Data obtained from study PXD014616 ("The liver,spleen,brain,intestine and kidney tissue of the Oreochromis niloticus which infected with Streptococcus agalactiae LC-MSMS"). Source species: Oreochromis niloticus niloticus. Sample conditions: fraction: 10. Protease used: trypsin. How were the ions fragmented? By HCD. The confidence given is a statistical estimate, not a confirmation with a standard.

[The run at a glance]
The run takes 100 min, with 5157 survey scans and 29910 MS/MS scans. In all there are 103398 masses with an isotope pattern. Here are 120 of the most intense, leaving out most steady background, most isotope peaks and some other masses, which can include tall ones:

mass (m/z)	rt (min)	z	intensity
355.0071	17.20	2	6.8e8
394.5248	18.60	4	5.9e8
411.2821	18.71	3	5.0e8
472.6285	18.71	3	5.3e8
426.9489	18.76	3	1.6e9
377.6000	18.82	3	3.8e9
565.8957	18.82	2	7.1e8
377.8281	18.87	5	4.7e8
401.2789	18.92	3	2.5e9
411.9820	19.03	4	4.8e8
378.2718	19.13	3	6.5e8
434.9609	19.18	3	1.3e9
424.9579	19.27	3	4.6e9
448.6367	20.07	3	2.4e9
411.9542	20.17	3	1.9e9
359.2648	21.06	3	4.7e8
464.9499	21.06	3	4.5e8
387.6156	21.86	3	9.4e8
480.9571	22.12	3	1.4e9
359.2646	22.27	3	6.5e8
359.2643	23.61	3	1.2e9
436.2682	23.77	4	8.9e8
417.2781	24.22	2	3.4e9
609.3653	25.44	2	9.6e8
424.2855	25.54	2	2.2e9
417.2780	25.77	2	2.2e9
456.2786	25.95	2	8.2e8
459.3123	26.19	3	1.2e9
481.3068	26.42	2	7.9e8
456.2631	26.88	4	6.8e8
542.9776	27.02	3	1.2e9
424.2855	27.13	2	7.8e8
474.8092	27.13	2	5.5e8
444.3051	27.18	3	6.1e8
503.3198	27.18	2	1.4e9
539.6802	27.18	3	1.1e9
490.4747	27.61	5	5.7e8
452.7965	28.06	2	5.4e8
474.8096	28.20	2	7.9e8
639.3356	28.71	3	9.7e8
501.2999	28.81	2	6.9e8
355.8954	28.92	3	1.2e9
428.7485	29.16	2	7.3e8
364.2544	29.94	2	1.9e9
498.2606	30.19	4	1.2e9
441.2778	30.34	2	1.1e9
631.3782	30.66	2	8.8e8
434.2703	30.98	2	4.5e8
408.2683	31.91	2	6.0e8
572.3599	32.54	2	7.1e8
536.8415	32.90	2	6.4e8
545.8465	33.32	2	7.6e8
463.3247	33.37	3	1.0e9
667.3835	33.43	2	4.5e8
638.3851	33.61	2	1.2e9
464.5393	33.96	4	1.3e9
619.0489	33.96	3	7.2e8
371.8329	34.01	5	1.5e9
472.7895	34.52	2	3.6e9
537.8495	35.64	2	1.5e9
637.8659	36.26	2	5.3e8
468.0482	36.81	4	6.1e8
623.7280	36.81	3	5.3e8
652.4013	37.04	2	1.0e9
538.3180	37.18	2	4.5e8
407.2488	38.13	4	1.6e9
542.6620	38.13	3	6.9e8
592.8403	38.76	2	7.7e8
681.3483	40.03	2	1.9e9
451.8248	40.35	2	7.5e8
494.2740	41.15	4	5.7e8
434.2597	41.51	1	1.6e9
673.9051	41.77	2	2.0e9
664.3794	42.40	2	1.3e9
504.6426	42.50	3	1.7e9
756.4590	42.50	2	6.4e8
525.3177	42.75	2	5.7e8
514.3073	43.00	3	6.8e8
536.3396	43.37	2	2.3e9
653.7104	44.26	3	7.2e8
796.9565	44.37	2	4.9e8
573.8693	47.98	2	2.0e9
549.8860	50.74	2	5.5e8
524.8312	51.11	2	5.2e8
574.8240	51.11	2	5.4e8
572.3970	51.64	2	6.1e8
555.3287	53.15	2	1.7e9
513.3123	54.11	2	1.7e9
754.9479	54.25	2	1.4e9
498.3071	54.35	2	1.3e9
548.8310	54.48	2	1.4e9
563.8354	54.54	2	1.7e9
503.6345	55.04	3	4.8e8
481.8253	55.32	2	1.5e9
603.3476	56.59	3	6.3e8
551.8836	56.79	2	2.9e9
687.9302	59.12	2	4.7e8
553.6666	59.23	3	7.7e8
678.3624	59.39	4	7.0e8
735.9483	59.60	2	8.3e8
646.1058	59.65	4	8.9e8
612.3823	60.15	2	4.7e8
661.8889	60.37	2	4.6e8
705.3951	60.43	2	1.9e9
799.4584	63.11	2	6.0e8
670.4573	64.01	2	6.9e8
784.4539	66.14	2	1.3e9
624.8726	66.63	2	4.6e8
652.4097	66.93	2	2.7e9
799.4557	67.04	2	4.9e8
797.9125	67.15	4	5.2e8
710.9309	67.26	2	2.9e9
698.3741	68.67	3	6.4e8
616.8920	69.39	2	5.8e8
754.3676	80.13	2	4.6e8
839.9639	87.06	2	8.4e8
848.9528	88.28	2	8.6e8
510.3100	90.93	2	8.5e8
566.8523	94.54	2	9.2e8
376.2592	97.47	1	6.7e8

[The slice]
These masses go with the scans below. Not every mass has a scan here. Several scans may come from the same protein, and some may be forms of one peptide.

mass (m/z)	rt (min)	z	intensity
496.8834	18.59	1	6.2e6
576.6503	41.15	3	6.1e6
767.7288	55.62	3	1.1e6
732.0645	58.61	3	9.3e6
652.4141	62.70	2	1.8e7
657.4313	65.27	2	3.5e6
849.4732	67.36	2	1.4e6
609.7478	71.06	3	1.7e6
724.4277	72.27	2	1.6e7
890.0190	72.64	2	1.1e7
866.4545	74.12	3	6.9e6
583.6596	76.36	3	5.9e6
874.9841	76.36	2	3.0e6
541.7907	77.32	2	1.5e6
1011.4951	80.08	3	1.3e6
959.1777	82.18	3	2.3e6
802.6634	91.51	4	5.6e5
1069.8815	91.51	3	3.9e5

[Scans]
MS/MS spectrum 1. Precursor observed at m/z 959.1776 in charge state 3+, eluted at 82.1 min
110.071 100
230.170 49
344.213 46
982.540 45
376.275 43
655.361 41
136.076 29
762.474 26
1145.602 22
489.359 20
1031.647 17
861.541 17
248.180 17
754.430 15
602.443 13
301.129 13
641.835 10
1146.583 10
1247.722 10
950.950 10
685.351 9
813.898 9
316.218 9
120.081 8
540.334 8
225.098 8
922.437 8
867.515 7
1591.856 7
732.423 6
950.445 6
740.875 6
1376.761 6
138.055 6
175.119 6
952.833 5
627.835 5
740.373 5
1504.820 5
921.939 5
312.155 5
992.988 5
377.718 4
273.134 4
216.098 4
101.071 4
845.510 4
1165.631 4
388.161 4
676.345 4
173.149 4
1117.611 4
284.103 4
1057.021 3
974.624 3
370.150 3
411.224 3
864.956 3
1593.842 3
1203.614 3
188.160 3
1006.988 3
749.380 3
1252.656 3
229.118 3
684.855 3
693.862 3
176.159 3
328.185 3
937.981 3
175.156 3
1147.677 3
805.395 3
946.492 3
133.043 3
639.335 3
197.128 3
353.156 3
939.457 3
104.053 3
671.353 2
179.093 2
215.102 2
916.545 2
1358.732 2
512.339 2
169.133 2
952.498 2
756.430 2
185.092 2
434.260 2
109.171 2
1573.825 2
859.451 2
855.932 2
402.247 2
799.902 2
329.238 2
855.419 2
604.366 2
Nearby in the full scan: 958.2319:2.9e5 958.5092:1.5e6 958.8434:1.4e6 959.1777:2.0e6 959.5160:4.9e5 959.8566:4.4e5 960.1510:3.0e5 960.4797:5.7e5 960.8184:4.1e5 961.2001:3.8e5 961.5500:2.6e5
Proposed peptide: [TMT6plex]-NPVDVIDYHSQETDGLVC[Carbamidomethyl]LLK[TMT6plex] via the M+2 peak
Confidence: high, 99%
Not ruled out: -
Fragment annotation:
ion	m/z
Imm-H	110.071
tag ion	230.170
b1	344.213
b7	982.540
y1	376.275
b4	655.361
Imm-Y	136.076
y4	762.474
b8	1145.602
y2	489.359
y7	1031.647
y5	861.541
b5	754.430
y3	602.443
internal YH	301.129
b9^2	641.835
y9	1247.722
b15^2 13C	950.950
b10^2	685.351
b12^2	813.898
a1	316.218
b3	540.334
internal HS	225.098
b14^2 13C	922.437
b6	867.515
y12	1591.856
b15^2	950.445
b11-H2O^2 13C	740.875
y10	1376.761
p-NH3^3	952.833
b11-H2O^2	740.373
y11	1504.820
b14^2	921.939
internal PVD	312.155
internal YH-CO	273.134
internal SQ	216.098
Imm-Q	101.071
internal YHS	388.161
b10-H2O^2	676.345
a8	1117.611
y6	974.624
internal YHS-H2O	370.150
internal PVDV	411.224
y13^2	864.956
b16^2	1006.988
b11^2	749.380
internal ID	229.118
internal DVI	328.185
y14-NH3^2	937.981
b12-NH3^2	805.395
y14^2	946.492
Imm-C(cam)	133.043
internal PVDVID	639.335
internal PV	197.128
internal HSQ	353.156
internal VD	215.102
a3	512.339
internal PV-CO	169.133
p-H2O^3	952.498
b13-H2O^2	855.419

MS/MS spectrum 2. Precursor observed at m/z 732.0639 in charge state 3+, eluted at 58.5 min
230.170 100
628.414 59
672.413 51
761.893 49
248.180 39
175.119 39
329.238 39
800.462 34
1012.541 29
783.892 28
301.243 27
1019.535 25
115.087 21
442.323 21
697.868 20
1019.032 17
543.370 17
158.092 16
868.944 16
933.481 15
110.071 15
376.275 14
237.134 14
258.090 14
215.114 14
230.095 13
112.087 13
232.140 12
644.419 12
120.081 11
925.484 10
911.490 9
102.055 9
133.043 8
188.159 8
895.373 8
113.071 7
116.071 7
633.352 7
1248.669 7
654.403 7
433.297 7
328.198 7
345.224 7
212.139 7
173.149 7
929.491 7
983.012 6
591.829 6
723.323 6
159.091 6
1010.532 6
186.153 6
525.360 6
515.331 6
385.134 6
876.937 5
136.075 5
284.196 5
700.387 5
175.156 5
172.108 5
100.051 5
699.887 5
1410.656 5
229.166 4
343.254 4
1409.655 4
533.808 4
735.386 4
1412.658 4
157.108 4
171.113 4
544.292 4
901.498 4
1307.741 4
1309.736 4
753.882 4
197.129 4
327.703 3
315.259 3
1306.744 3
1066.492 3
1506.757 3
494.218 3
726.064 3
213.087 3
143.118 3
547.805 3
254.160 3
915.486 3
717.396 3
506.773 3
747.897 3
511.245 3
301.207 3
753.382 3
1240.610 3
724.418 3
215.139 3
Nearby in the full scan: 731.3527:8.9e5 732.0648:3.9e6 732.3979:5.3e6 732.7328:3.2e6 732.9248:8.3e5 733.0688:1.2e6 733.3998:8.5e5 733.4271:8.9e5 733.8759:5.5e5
Proposed peptide: [TMT6plex]-VLTEPC[Carbamidomethyl]PRPDGDIGLIGR
Confidence: high, 99%
Not ruled out: -
Fragment annotation:
ion	m/z
tag ion	230.170
y6	628.414
b4	672.413
y14^2	761.893
y1	175.119
b1	329.238
y8	800.462
y10	1012.541
b12^2	783.892
a1	301.243
b2	442.323
b10^2	697.868
b3	543.370
y1-NH3	158.092
b14^2	868.944
y17^2	933.481
internal PC[Carbamidomethyl]	258.090
y2-NH3	215.114
internal PC[Carbamidomethyl]-CO	230.095
Imm-R-NH3	112.087
y2	232.140
a4	644.419
b15^2	925.484
b6-H2O	911.490
Imm-E	102.055
Imm-C(cam)	133.043
y12^2	633.352
y12-NH3	1248.669
b4-H2O	654.403
y3-NH3	328.198
y3	345.224
b6	929.491
b8^2	591.829
internal PC[Carbamidomethyl]PRPD	723.323
b17^2	1010.532
b3-H2O	525.360
y5	515.331
internal PDGD	385.134
y16^2	876.937
internal IGL	284.196
y1-H2O	157.108
internal IG	171.113
a6	901.498
y14-NH3^2 13C	753.882
internal LT-H2O	197.129
p-H2O^3	726.064
internal PD	213.087
internal IG-CO	143.118
internal PR	254.160
y9	915.486
y10^2	506.773
internal PC[Carbamidomethyl]PR	511.245
y14-NH3^2	753.382
internal LT	215.139

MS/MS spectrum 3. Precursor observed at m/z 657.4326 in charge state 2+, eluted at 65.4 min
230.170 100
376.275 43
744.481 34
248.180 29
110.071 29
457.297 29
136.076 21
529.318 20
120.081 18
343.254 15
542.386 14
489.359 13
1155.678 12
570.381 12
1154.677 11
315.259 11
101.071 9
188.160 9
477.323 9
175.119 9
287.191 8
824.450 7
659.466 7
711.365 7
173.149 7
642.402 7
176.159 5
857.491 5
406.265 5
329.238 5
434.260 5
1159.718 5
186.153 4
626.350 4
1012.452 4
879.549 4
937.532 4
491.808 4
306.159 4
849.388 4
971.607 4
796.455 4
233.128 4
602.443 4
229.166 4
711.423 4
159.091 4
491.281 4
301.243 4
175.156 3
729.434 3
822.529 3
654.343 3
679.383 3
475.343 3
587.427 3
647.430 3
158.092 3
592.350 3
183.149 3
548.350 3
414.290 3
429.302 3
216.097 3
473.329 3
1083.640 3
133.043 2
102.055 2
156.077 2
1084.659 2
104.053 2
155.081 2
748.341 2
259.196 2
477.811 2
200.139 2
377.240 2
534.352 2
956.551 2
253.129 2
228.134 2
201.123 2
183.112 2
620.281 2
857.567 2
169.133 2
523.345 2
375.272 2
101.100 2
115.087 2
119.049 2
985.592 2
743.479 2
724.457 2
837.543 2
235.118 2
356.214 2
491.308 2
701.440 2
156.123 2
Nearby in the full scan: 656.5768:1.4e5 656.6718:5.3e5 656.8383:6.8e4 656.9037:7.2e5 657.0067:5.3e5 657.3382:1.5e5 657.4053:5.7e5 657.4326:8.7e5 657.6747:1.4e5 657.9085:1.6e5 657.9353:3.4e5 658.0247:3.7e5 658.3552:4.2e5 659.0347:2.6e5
Proposed peptide: [TMT6plex]-INIPGITK[TMT6plex]
Confidence: high, 99%
Not ruled out: -
Fragment annotation:
ion	m/z
tag ion	230.170
y1	376.275
y5	744.481
b2	457.297
b1	343.254
a3	542.386
b3	570.381
a1	315.259
y2	477.323
y7	971.607
y4	647.430
a2	429.302
y6	857.567
b5	724.457
b6	837.543
Further peaks fit a co-eluting peptide: [TMT6plex]-GFGYGILK[TMT6plex], charge 2, m/z 656.90; its peaks: b2 434.260, y2 489.359, b3 491.281, y3 602.443, b4 654.343, y4 659.466, b5 711.365, y5 822.529, b6 824.450, y6 879.549, b7 937.532

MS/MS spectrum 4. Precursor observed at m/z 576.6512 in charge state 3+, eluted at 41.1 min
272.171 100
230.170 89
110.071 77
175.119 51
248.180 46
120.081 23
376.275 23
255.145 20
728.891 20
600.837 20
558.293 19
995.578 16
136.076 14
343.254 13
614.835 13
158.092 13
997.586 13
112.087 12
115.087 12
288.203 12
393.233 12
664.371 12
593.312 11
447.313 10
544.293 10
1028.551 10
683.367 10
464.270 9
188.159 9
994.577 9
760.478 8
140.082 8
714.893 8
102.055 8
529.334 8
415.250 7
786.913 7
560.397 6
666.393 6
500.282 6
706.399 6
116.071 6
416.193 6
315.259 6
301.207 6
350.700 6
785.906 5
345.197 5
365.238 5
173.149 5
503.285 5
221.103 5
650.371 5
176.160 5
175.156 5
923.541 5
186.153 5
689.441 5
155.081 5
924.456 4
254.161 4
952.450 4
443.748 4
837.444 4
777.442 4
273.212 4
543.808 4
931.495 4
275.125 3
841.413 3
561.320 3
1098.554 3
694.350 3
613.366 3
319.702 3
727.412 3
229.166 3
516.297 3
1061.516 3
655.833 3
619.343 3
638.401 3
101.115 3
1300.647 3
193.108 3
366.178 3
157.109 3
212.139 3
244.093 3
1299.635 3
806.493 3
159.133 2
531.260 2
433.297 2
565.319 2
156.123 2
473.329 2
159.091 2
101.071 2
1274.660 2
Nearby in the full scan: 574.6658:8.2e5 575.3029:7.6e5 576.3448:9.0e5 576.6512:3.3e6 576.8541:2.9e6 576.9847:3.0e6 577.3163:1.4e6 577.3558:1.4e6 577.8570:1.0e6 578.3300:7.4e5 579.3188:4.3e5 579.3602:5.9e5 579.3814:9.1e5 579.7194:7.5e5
Proposed peptide: [TMT6plex]-ANERPGFNIVEPR
Confidence: high, 99%
Not ruled out: -
Fragment annotation:
ion	m/z
y2	272.171
tag ion	230.170
y1	175.119
Imm-F	120.081
y2-NH3	255.145
b11^2	728.891
b8^2	558.293
b9^2	614.835
y1-NH3	158.092
Imm-R-NH3	112.087
b10^2	664.371
b3	544.293
y9	1028.551
b4-NH3	683.367
Imm-E	102.055
b2	415.250
y4	500.282
internal PGFN	416.193
b1	301.207
b4^2	350.700
y2-H2O	254.161
b6-NH3	837.444
a1	273.212
y8	931.495
b8-NH3	1098.554
y5	613.366
y6	727.412
a3	516.297
y1-H2O	157.109

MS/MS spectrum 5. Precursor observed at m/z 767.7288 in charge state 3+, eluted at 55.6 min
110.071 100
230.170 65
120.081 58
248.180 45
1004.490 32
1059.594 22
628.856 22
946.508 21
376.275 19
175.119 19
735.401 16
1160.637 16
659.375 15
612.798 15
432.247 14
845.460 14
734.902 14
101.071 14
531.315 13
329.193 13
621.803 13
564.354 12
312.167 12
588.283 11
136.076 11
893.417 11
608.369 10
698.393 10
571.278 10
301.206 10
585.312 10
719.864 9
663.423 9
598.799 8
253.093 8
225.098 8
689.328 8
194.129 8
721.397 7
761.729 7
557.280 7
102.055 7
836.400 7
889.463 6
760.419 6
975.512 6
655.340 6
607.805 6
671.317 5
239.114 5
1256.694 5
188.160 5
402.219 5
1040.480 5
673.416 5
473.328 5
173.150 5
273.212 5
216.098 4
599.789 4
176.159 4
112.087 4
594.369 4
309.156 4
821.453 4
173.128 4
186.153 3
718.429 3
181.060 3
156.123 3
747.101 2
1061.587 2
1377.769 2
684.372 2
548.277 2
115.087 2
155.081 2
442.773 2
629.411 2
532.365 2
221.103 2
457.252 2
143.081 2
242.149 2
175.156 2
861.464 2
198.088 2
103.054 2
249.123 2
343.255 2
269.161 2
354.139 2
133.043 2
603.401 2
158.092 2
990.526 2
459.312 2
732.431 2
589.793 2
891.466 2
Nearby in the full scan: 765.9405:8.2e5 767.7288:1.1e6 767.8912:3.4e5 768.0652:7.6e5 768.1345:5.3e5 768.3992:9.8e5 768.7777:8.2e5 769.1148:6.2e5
Proposed peptide: [TMT6plex]-AMVQTEDHTLTFIQQPGR
Confidence: high, 99%
Not ruled out: -
Fragment annotation:
ion	m/z
Imm-H	110.071
tag ion	230.170
Imm-F	120.081
b7	1004.490
y9	1059.594
y8	946.508
y1	175.119
y10	1160.637
b4	659.375
b9-H2O^2	612.798
b2	432.247
y7	845.460
Imm-Q	101.071
b3	531.315
y3	329.193
b9^2	621.803
y3-NH3	312.167
y6	698.393
b8^2	571.278
b1	301.206
y5	585.312
b11-H2O^2	719.864
internal DH	253.093
internal DH-CO	225.098
p-H2O^3	761.729
Imm-E	102.055
b6	889.463
b5	760.419
internal HT	239.114
a1	273.212
Imm-R-NH3	112.087
internal PG	155.081
internal HT-H2O	221.103
y4	457.252
internal IQ	242.149
a6	861.464
internal TF	249.123
internal DHT	354.139
y1-NH3	158.092
a5	732.431

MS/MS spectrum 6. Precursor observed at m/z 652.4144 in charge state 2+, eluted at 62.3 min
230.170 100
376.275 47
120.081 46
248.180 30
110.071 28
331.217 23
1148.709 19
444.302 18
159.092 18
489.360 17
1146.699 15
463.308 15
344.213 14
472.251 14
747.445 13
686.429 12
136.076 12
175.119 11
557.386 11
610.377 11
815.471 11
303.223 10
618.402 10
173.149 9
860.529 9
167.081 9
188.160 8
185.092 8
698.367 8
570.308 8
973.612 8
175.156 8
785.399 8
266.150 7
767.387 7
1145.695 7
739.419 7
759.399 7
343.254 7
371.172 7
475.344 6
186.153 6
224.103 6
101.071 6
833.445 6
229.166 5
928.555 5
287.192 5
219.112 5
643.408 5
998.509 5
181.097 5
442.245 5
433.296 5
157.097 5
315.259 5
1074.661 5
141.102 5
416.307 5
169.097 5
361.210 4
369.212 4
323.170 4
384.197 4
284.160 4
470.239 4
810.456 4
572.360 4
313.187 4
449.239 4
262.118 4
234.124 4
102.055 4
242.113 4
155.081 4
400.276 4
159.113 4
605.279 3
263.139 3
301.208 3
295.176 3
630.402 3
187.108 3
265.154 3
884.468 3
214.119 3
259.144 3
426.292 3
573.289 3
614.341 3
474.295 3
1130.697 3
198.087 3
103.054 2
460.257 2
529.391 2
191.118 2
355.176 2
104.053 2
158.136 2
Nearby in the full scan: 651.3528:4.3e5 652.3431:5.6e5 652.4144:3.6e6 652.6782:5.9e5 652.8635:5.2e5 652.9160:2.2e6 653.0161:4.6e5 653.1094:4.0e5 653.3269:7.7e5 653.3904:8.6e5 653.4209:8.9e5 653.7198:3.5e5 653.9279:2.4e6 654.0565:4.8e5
Proposed peptide: [TMT6plex]-TLIEELK[TMT6plex]
Confidence: fairly high, 95%
Not ruled out: -
Fragment annotation:
ion	m/z
tag ion	230.170
y1	376.275
b1	331.217
b2	444.302
y2	489.360
y4	747.445
b4	686.429
b3	557.386
b5	815.471
a1	303.223
y3	618.402
y5	860.529
y6	973.612
b6	928.555
p-H2O^2	643.408
a2	416.307
Imm-E	102.055
b2-H2O	426.292
a3	529.391

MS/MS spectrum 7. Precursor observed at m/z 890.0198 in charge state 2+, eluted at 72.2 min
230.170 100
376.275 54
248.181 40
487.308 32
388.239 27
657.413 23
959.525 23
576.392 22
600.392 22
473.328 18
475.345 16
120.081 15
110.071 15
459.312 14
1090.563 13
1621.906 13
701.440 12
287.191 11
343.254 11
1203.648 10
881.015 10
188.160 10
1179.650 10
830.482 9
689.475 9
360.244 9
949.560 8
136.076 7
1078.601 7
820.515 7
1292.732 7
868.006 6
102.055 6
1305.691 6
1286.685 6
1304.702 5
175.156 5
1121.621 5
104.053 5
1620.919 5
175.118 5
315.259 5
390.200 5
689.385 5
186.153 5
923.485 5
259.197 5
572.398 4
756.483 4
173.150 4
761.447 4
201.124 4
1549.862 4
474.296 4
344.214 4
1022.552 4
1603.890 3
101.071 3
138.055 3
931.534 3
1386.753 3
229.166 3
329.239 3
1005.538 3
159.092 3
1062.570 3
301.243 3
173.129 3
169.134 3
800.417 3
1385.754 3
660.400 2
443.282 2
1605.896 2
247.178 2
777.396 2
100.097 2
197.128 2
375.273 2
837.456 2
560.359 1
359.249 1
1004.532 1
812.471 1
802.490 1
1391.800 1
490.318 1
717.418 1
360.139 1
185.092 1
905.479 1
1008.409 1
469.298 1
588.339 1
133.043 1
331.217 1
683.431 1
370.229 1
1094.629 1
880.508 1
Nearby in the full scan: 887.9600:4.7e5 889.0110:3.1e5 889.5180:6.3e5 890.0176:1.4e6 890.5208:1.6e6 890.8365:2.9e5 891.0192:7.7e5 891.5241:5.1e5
Proposed peptide: [TMT6plex]-GTVLTEEMLTVK[TMT6plex]
Confidence: high, 99%
Not ruled out: -
Fragment annotation:
ion	m/z
tag ion	230.170
y1	376.275
b3	487.308
b2	388.239
b7	959.525
y3	576.392
b4	600.392
y2	475.345
a3	459.312
b8	1090.563
b5	701.440
b1	287.191
b9	1203.648
p-H2O^2	881.015
y8	1179.650
b6	830.482
y4	689.475
a2	360.244
y6	949.560
y7	1078.601
y5	820.515
y9	1292.732
Imm-E	102.055
b10-H2O	1286.685
b10	1304.702
Imm-M	104.053
a1	259.197
a4	572.398
internal TV	201.124
a7	931.534
b11-H2O 13C	1386.753
a8	1062.570
internal TV-CO	173.129
b11-H2O	1385.754
y1-NH3	359.249
b6-H2O	812.471
a6	802.490
y10	1391.800
internal TEE	360.139
b3-H2O	469.298
b5-H2O	683.431
b2-H2O	370.229
Further peaks fit a co-eluting peptide: [TMT6plex]-IMNTFSVVPSPK[TMT6plex], charge 2, m/z 889.52; its peaks: y2 473.328, b2 474.296, y3 560.359, b3 588.339, y4 657.413, b4 689.385, y5 756.483, b6 923.485, b7 1022.552, b8 1121.621

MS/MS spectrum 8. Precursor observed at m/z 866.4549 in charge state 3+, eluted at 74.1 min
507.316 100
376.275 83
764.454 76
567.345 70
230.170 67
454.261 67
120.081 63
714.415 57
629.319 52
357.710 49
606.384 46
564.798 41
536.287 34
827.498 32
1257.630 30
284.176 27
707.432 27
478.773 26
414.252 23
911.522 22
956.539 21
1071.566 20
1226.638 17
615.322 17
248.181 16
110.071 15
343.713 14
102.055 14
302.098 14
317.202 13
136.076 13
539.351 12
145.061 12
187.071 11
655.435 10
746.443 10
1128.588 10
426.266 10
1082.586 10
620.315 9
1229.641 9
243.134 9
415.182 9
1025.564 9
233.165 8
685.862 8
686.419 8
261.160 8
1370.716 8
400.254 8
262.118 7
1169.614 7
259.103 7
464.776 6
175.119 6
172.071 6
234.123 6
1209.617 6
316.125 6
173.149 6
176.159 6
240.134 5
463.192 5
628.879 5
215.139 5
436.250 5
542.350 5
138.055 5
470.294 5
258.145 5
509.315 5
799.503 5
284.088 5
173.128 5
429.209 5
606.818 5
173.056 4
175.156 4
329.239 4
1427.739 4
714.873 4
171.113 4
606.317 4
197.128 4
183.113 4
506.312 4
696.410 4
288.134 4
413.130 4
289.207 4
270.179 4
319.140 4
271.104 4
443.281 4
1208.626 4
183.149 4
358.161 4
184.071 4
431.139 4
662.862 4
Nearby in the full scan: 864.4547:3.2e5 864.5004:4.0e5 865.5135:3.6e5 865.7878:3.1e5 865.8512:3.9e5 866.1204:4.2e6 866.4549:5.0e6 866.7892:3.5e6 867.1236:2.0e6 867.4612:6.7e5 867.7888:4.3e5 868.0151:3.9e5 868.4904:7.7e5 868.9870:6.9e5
Proposed peptide: [TMT6plex]-SHLFLEDGELGSGNFGTVMK[TMT6plex] via the M+1 peak
Confidence: high, 99%
Not ruled out: -
Fragment annotation:
ion	m/z
y2	507.316
y1	376.275
y5	764.454
b3	567.345
tag ion	230.170
b2	454.261
Imm-F	120.081
b4	714.415
b9^2	629.319
b4^2	357.710
y3	606.384
b8^2	564.798
b7^2	536.287
b5	827.498
b9	1257.630
b3^2	284.176
y4	707.432
b6^2	478.773
b5^2	414.252
y6	911.522
b6	956.539
b7	1071.566
y10	1226.638
Imm-H	110.071
Imm-E	102.055
internal EDG	302.098
b1	317.202
a3	539.351
internal GS	145.061
internal GE	187.071
y5-H2O	746.443
b8	1128.588
a2	426.266
y8	1082.586
b9-H2O^2	620.315
a9	1229.641
internal LE	243.134
internal LEDG	415.182
y7	1025.564
internal LF-CO	233.165
b10^2	685.862
a4	686.419
internal LF	261.160
b10	1370.716
internal NF	262.118
y9	1169.614
internal SGN	259.103
internal GN	172.071
internal NF-CO	234.123
y10-NH3	1209.617
internal GSGN	316.125
internal LGS-H2O	240.134
internal LE-CO	215.139
b2-H2O	436.250
internal LGS	258.145
a5	799.503
internal EDG-H2O	284.088
internal DG	173.056
b11	1427.739
internal LG	171.113
a1	289.207
internal GNF	319.140
y10-H2O	1208.626
internal LED	358.161
internal EDGE	431.139

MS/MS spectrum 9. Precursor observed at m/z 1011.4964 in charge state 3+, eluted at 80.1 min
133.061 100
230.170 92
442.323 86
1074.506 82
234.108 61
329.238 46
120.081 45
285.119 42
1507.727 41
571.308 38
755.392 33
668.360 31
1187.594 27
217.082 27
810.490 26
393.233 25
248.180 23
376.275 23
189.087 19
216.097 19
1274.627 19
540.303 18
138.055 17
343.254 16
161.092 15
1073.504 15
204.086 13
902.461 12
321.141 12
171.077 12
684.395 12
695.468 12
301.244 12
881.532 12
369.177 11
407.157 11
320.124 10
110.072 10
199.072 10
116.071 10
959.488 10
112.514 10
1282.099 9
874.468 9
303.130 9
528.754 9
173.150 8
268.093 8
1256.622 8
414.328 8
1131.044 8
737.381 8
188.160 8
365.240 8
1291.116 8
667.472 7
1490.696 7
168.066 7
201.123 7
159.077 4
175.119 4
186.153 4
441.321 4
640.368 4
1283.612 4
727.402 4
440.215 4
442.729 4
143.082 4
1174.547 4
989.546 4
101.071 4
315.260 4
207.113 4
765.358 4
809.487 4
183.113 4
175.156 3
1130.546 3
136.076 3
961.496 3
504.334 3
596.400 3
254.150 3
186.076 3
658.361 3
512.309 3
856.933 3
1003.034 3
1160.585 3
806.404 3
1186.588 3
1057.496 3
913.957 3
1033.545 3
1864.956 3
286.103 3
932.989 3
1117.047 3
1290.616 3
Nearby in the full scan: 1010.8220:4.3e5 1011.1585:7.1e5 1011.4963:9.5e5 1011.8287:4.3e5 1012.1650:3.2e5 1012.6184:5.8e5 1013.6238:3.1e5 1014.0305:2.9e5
Proposed peptide: no reliable match

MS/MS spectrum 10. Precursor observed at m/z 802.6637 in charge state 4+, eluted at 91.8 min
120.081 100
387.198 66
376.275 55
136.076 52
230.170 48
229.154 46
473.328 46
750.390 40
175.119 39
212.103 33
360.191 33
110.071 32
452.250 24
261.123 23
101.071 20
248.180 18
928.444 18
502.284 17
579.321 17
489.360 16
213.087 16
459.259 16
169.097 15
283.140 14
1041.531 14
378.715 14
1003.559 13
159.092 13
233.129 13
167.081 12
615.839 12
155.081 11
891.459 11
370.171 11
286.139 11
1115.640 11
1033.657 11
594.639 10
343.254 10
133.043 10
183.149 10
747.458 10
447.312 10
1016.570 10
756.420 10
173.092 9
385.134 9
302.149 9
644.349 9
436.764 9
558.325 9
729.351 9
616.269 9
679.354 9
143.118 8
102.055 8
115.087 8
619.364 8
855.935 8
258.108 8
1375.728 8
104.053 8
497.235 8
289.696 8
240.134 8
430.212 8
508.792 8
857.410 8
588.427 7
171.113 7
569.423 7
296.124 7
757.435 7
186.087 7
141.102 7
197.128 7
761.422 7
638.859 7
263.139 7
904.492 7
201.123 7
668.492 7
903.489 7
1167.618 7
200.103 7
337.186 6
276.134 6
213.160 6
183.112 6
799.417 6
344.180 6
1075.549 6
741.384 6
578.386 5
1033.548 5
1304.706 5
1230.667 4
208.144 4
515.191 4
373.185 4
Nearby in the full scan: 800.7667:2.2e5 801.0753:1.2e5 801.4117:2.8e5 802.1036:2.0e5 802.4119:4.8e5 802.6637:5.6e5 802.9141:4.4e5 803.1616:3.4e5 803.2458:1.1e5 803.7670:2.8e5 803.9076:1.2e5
Proposed peptide: [TMT6plex]-FLEHFIVN[Deamidated]GPDPNAVDAVLAQLNDPDR via the M+1 peak
Confidence: fairly high, 90%
Not ruled out: -
Fragment annotation:
ion	m/z
Imm-F	120.081
y3	387.198
tag ion	230.170
b11^2	750.390
y1	175.119
Imm-H	110.071
b5^2	452.250
Imm-Q	101.071
y8	928.444
internal PNA	283.140
y9	1041.531
b4^2	378.715
b8^2	615.839
b14^2	891.459
y3-NH3	370.171
internal AVD	286.139
b7	1115.640
b6	1016.570
b4	756.420
internal N[Deamidated]GPD	385.134
b9^2	644.349
b7^2	558.325
y6	729.351
y5	616.269
Imm-E	102.055
b3	619.364
b13^2	855.935
internal PNAVD	497.235
b6^2	508.792
y7	857.410
b5 13C	904.492
b5	903.489
b11-H2O^2	741.384
b8	1230.667

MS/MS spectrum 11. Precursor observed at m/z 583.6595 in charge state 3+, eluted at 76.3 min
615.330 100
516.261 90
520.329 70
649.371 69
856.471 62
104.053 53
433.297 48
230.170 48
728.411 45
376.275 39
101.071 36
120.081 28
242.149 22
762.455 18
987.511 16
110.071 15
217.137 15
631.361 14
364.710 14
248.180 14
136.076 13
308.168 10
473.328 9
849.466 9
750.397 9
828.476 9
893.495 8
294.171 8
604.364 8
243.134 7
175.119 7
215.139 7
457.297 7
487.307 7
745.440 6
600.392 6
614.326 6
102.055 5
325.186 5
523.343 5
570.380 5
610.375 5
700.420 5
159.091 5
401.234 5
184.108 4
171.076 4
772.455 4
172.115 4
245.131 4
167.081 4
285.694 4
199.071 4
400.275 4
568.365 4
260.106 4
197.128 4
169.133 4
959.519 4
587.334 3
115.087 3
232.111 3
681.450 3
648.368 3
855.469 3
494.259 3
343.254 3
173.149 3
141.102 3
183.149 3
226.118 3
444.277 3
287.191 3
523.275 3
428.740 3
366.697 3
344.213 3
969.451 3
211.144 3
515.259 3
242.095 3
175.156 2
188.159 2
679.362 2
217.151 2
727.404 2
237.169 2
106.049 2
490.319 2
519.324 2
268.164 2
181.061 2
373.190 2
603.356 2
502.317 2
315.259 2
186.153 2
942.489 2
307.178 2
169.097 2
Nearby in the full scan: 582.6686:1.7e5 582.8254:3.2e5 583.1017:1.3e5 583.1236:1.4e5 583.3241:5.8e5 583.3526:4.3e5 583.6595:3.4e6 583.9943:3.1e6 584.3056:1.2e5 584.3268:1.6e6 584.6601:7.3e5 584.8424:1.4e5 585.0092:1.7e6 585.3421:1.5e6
Proposed peptide: [TMT6plex]-GNDVLQMIESGK[TMT6plex]
Confidence: high, 99%
Not ruled out: -
Fragment annotation:
ion	m/z
b4	615.330
b3	516.261
y3	520.329
y4	649.371
b6	856.471
Imm-M	104.053
y2	433.297
tag ion	230.170
b5	728.411
y1	376.275
Imm-Q	101.071
internal LQ	242.149
y5	762.455
b7	987.511
internal MI-CO	217.137
y4-H2O	631.361
a6	828.476
y6	893.495
internal IE	243.134
internal IE-CO	215.139
Imm-E	102.055
y4^2	325.186
a5	700.420
b2	401.234
internal MI	245.131
internal QM	260.106
a7	959.519
a4	587.334
internal QM-CO	232.111
b1	287.191
y2^2	217.151
internal LQM	373.190
y3-H2O	502.317

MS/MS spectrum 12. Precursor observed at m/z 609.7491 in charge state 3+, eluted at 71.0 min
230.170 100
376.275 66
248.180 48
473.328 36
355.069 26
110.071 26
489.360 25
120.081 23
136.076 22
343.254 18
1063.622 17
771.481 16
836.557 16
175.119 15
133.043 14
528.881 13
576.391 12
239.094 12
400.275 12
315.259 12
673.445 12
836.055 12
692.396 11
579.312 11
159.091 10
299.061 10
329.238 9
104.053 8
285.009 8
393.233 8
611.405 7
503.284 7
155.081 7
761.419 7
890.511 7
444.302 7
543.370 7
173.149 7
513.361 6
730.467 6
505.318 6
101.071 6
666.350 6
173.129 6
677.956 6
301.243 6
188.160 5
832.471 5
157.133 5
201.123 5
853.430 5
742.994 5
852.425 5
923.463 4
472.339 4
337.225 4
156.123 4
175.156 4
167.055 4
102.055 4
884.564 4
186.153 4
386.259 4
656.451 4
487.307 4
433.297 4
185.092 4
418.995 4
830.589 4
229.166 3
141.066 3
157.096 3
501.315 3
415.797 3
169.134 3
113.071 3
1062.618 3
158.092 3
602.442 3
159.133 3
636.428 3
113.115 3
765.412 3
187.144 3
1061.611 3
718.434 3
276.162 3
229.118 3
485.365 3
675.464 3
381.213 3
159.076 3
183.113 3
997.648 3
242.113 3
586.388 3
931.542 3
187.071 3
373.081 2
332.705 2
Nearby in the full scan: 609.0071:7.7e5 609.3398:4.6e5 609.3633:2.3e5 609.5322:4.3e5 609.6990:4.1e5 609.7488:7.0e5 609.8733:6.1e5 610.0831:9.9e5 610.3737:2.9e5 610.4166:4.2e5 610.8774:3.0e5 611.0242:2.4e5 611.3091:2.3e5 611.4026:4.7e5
Proposed peptide: [TMT6plex]-ITVIDIIK[TMT6plex]PK[TMT6plex]
Confidence: high, 99%
Not ruled out: -
Fragment annotation:
ion	m/z
tag ion	230.170
y1	376.275
y2	473.328
b1	343.254
b5	771.481
y5^2	528.881
a1	315.259
b2	444.302
b3	543.370
b8^2	677.956
y9^2	742.994
y4^2	472.339
b6	884.564
b4	656.451
y3	830.589
y3^2	415.797
b7	997.648
y6^2	586.388

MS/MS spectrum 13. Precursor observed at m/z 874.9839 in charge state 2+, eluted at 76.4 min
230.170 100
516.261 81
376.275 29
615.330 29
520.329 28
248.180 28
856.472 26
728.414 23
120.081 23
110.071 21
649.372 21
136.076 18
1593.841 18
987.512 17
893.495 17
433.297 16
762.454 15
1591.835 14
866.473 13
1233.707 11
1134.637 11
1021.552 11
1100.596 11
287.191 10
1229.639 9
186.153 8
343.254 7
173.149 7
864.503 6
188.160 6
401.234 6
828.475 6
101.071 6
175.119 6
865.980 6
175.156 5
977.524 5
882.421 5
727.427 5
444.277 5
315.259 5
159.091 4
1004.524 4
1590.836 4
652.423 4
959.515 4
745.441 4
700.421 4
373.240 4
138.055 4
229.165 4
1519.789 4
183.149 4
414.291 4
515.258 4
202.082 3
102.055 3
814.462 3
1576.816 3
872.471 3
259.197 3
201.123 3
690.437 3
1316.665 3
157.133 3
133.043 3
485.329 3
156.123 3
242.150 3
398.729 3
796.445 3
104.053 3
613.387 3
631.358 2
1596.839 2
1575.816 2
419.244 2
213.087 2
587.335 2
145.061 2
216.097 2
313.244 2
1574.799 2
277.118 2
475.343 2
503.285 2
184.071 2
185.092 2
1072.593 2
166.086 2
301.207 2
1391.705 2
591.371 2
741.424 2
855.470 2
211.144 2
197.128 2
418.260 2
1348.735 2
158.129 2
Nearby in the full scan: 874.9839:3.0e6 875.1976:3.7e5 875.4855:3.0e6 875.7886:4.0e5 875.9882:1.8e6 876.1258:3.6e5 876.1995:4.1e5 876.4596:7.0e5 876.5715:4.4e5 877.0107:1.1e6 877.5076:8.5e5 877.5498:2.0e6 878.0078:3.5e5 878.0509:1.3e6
Same neutral mass as scan 11, in a different charge state and at about the same time. Shared peaks include scan 11's b6, b7, y1, y2, y3, y4, y5 and y6.
Proposed peptide: [TMT6plex]-GNDVLQMIESGK[TMT6plex]
Confidence: high, 99%
Not ruled out: -
Fragment annotation:
ion	m/z
tag ion	230.170
b3	516.261
y1	376.275
b4	615.330
y3	520.329
b6	856.472
b5	728.414
y4	649.372
b7	987.512
y6	893.495
y2	433.297
y5	762.454
p-NH3^2	866.473
y9	1233.707
y8	1134.637
y7	1021.552
b8	1100.596
b1	287.191
b9	1229.639
b2	401.234
a6	828.475
Imm-Q	101.071
p-H2O^2	865.980
y7-NH3	1004.524
a7	959.515
a5	700.421
a2	373.240
Imm-E	102.055
a1	259.197
b10	1316.665
internal LQ	242.150
Imm-M	104.053
y4-H2O	631.358
a4	587.335
internal SG	145.061
y10	1348.735

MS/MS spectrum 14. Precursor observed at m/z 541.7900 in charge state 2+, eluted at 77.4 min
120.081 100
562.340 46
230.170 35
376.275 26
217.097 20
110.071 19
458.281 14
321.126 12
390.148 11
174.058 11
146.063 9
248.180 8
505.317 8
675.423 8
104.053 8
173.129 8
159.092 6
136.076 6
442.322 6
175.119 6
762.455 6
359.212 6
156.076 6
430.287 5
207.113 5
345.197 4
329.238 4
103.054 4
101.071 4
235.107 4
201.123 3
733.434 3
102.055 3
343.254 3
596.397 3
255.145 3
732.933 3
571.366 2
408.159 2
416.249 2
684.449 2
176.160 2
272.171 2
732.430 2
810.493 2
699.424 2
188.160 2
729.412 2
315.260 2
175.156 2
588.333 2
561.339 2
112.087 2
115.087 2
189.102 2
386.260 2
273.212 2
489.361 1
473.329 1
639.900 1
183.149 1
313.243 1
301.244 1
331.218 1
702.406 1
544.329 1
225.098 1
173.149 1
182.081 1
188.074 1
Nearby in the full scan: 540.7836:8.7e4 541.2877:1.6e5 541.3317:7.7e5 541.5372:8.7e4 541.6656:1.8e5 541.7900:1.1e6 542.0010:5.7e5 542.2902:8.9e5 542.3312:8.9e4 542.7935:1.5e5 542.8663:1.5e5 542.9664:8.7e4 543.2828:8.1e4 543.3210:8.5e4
Proposed peptide: [Acetyl]-MFSLGEK[TMT6plex]
Confidence: fairly high, 90%
Not ruled out: -
Fragment annotation:
ion	m/z
Imm-F	120.081
y3	562.340
tag ion	230.170
y1	376.275
internal FS-H2O	217.097
b2	321.126
b3-H2O	390.148
b1	174.058
a1	146.063
y2	505.317
y4	675.423
Imm-M	104.053
internal SL-CO	173.129
y5	762.455
internal FS-CO	207.113
internal FS	235.107
internal SL	201.123
Imm-E	102.055
b3	408.159
y3-H2O	544.329

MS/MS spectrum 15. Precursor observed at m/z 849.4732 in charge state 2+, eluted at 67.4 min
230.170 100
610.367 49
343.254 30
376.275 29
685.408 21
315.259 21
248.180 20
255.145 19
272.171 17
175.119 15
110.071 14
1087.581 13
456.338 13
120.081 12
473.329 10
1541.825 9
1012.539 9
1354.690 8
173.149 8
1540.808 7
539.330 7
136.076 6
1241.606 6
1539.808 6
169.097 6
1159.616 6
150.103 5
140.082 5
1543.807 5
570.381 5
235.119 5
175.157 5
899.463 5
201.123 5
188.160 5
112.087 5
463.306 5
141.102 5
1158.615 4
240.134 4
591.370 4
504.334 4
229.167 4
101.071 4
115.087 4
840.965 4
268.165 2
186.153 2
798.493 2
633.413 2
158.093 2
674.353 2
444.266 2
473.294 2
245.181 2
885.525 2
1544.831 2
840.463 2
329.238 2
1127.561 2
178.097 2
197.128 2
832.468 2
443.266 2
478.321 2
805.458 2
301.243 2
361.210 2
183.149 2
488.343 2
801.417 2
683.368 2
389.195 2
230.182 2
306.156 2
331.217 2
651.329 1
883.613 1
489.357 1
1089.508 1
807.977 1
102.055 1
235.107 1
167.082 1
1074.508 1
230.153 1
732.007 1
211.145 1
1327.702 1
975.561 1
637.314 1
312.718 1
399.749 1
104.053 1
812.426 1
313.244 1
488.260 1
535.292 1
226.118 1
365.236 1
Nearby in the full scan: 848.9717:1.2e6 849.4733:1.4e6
Proposed peptide: [TMT6plex]-ILNDLSSDAPAVPR via the M+1 peak
Confidence: high, 99%
Not ruled out: -
Fragment annotation:
ion	m/z
tag ion	230.170
y6	610.367
b1	343.254
b4	685.408
a1	315.259
y2-NH3	255.145
y2	272.171
y1	175.119
b8	1087.581
b2	456.338
y10	1012.539
y13	1354.690
y5	539.330
y12	1241.606
b9 13C	1159.616
b3	570.381
y9	899.463
Imm-R-NH3	112.087
b9	1158.615
internal APA	240.134
p-NH3^2 13C	840.965
internal PAV	268.165
b5	798.493
y1-NH3	158.093
b6	885.525
p-NH3^2	840.463
y11	1127.561
y8	812.426

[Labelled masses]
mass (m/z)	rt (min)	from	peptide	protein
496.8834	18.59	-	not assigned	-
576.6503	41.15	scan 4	[TMT6plex]-ANERPGFNIVEPR	SYK
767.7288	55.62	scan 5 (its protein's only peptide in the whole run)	[TMT6plex]-AMVQTEDHTLTFIQQPGR	EMC1 (rests on one peptide)
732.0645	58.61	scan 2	[TMT6plex]-VLTEPC[Carbamidomethyl]PRPDGDIGLIGR	SYK
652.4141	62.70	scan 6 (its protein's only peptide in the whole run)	[TMT6plex]-TLIEELK[TMT6plex]	creb1b (rests on one peptide)
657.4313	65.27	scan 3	[TMT6plex]-INIPGITK[TMT6plex]	SYK
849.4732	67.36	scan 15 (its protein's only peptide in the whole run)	[TMT6plex]-ILNDLSSDAPAVPR via the M+1 peak	creb1b (rests on one peptide)
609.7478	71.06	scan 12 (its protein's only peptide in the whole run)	[TMT6plex]-ITVIDIIK[TMT6plex]PK[TMT6plex]	PARP catalytic domain-containing protein (I3JSP2) (rests on one peptide)
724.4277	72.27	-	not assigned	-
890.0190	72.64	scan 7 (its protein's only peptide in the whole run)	[TMT6plex]-GTVLTEEMLTVK[TMT6plex]	NANS (rests on one peptide)
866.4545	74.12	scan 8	[TMT6plex]-SHLFLEDGELGSGNFGTVMK[TMT6plex] via the M+1 peak	SYK
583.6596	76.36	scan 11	[TMT6plex]-GNDVLQMIESGK[TMT6plex]	SYK
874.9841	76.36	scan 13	[TMT6plex]-GNDVLQMIESGK[TMT6plex]	SYK
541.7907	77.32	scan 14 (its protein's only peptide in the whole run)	[Acetyl]-MFSLGEK[TMT6plex]	Target of Myb protein 1 (I3KRT0) (rests on one peptide)
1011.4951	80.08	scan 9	not assigned	-
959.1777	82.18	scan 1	[TMT6plex]-NPVDVIDYHSQETDGLVC[Carbamidomethyl]LLK[TMT6plex] via the M+2 peak	SYK
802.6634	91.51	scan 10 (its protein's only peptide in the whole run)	[TMT6plex]-FLEHFIVN[Deamidated]GPDPNAVDAVLAQLNDPDR via the M+1 peak	Selenoprotein J (A0A669DU08) (rests on one peptide)
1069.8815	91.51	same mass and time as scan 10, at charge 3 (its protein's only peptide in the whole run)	[TMT6plex]-FLEHFIVN[Deamidated]GPDPNAVDAVLAQLNDPDR via the M+1 peak	Selenoprotein J (A0A669DU08) (rests on one peptide)

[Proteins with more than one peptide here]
- Scans 1, 2, 3, 4, 8, 11 and 13: 6 peptides of Tyrosine-protein kinase (SYK, I3JZ29). These scans cover residues 79-99, 249-266, 291-298, 348-367, 558-569 and 593-605 of its 615 residues.
- Scans 6 and 15: 2 peptides of cAMP responsive element binding protein 1 (creb1b, A0A669D3D2). These scans cover residues 130-143 and 323-329 of its 340 residues.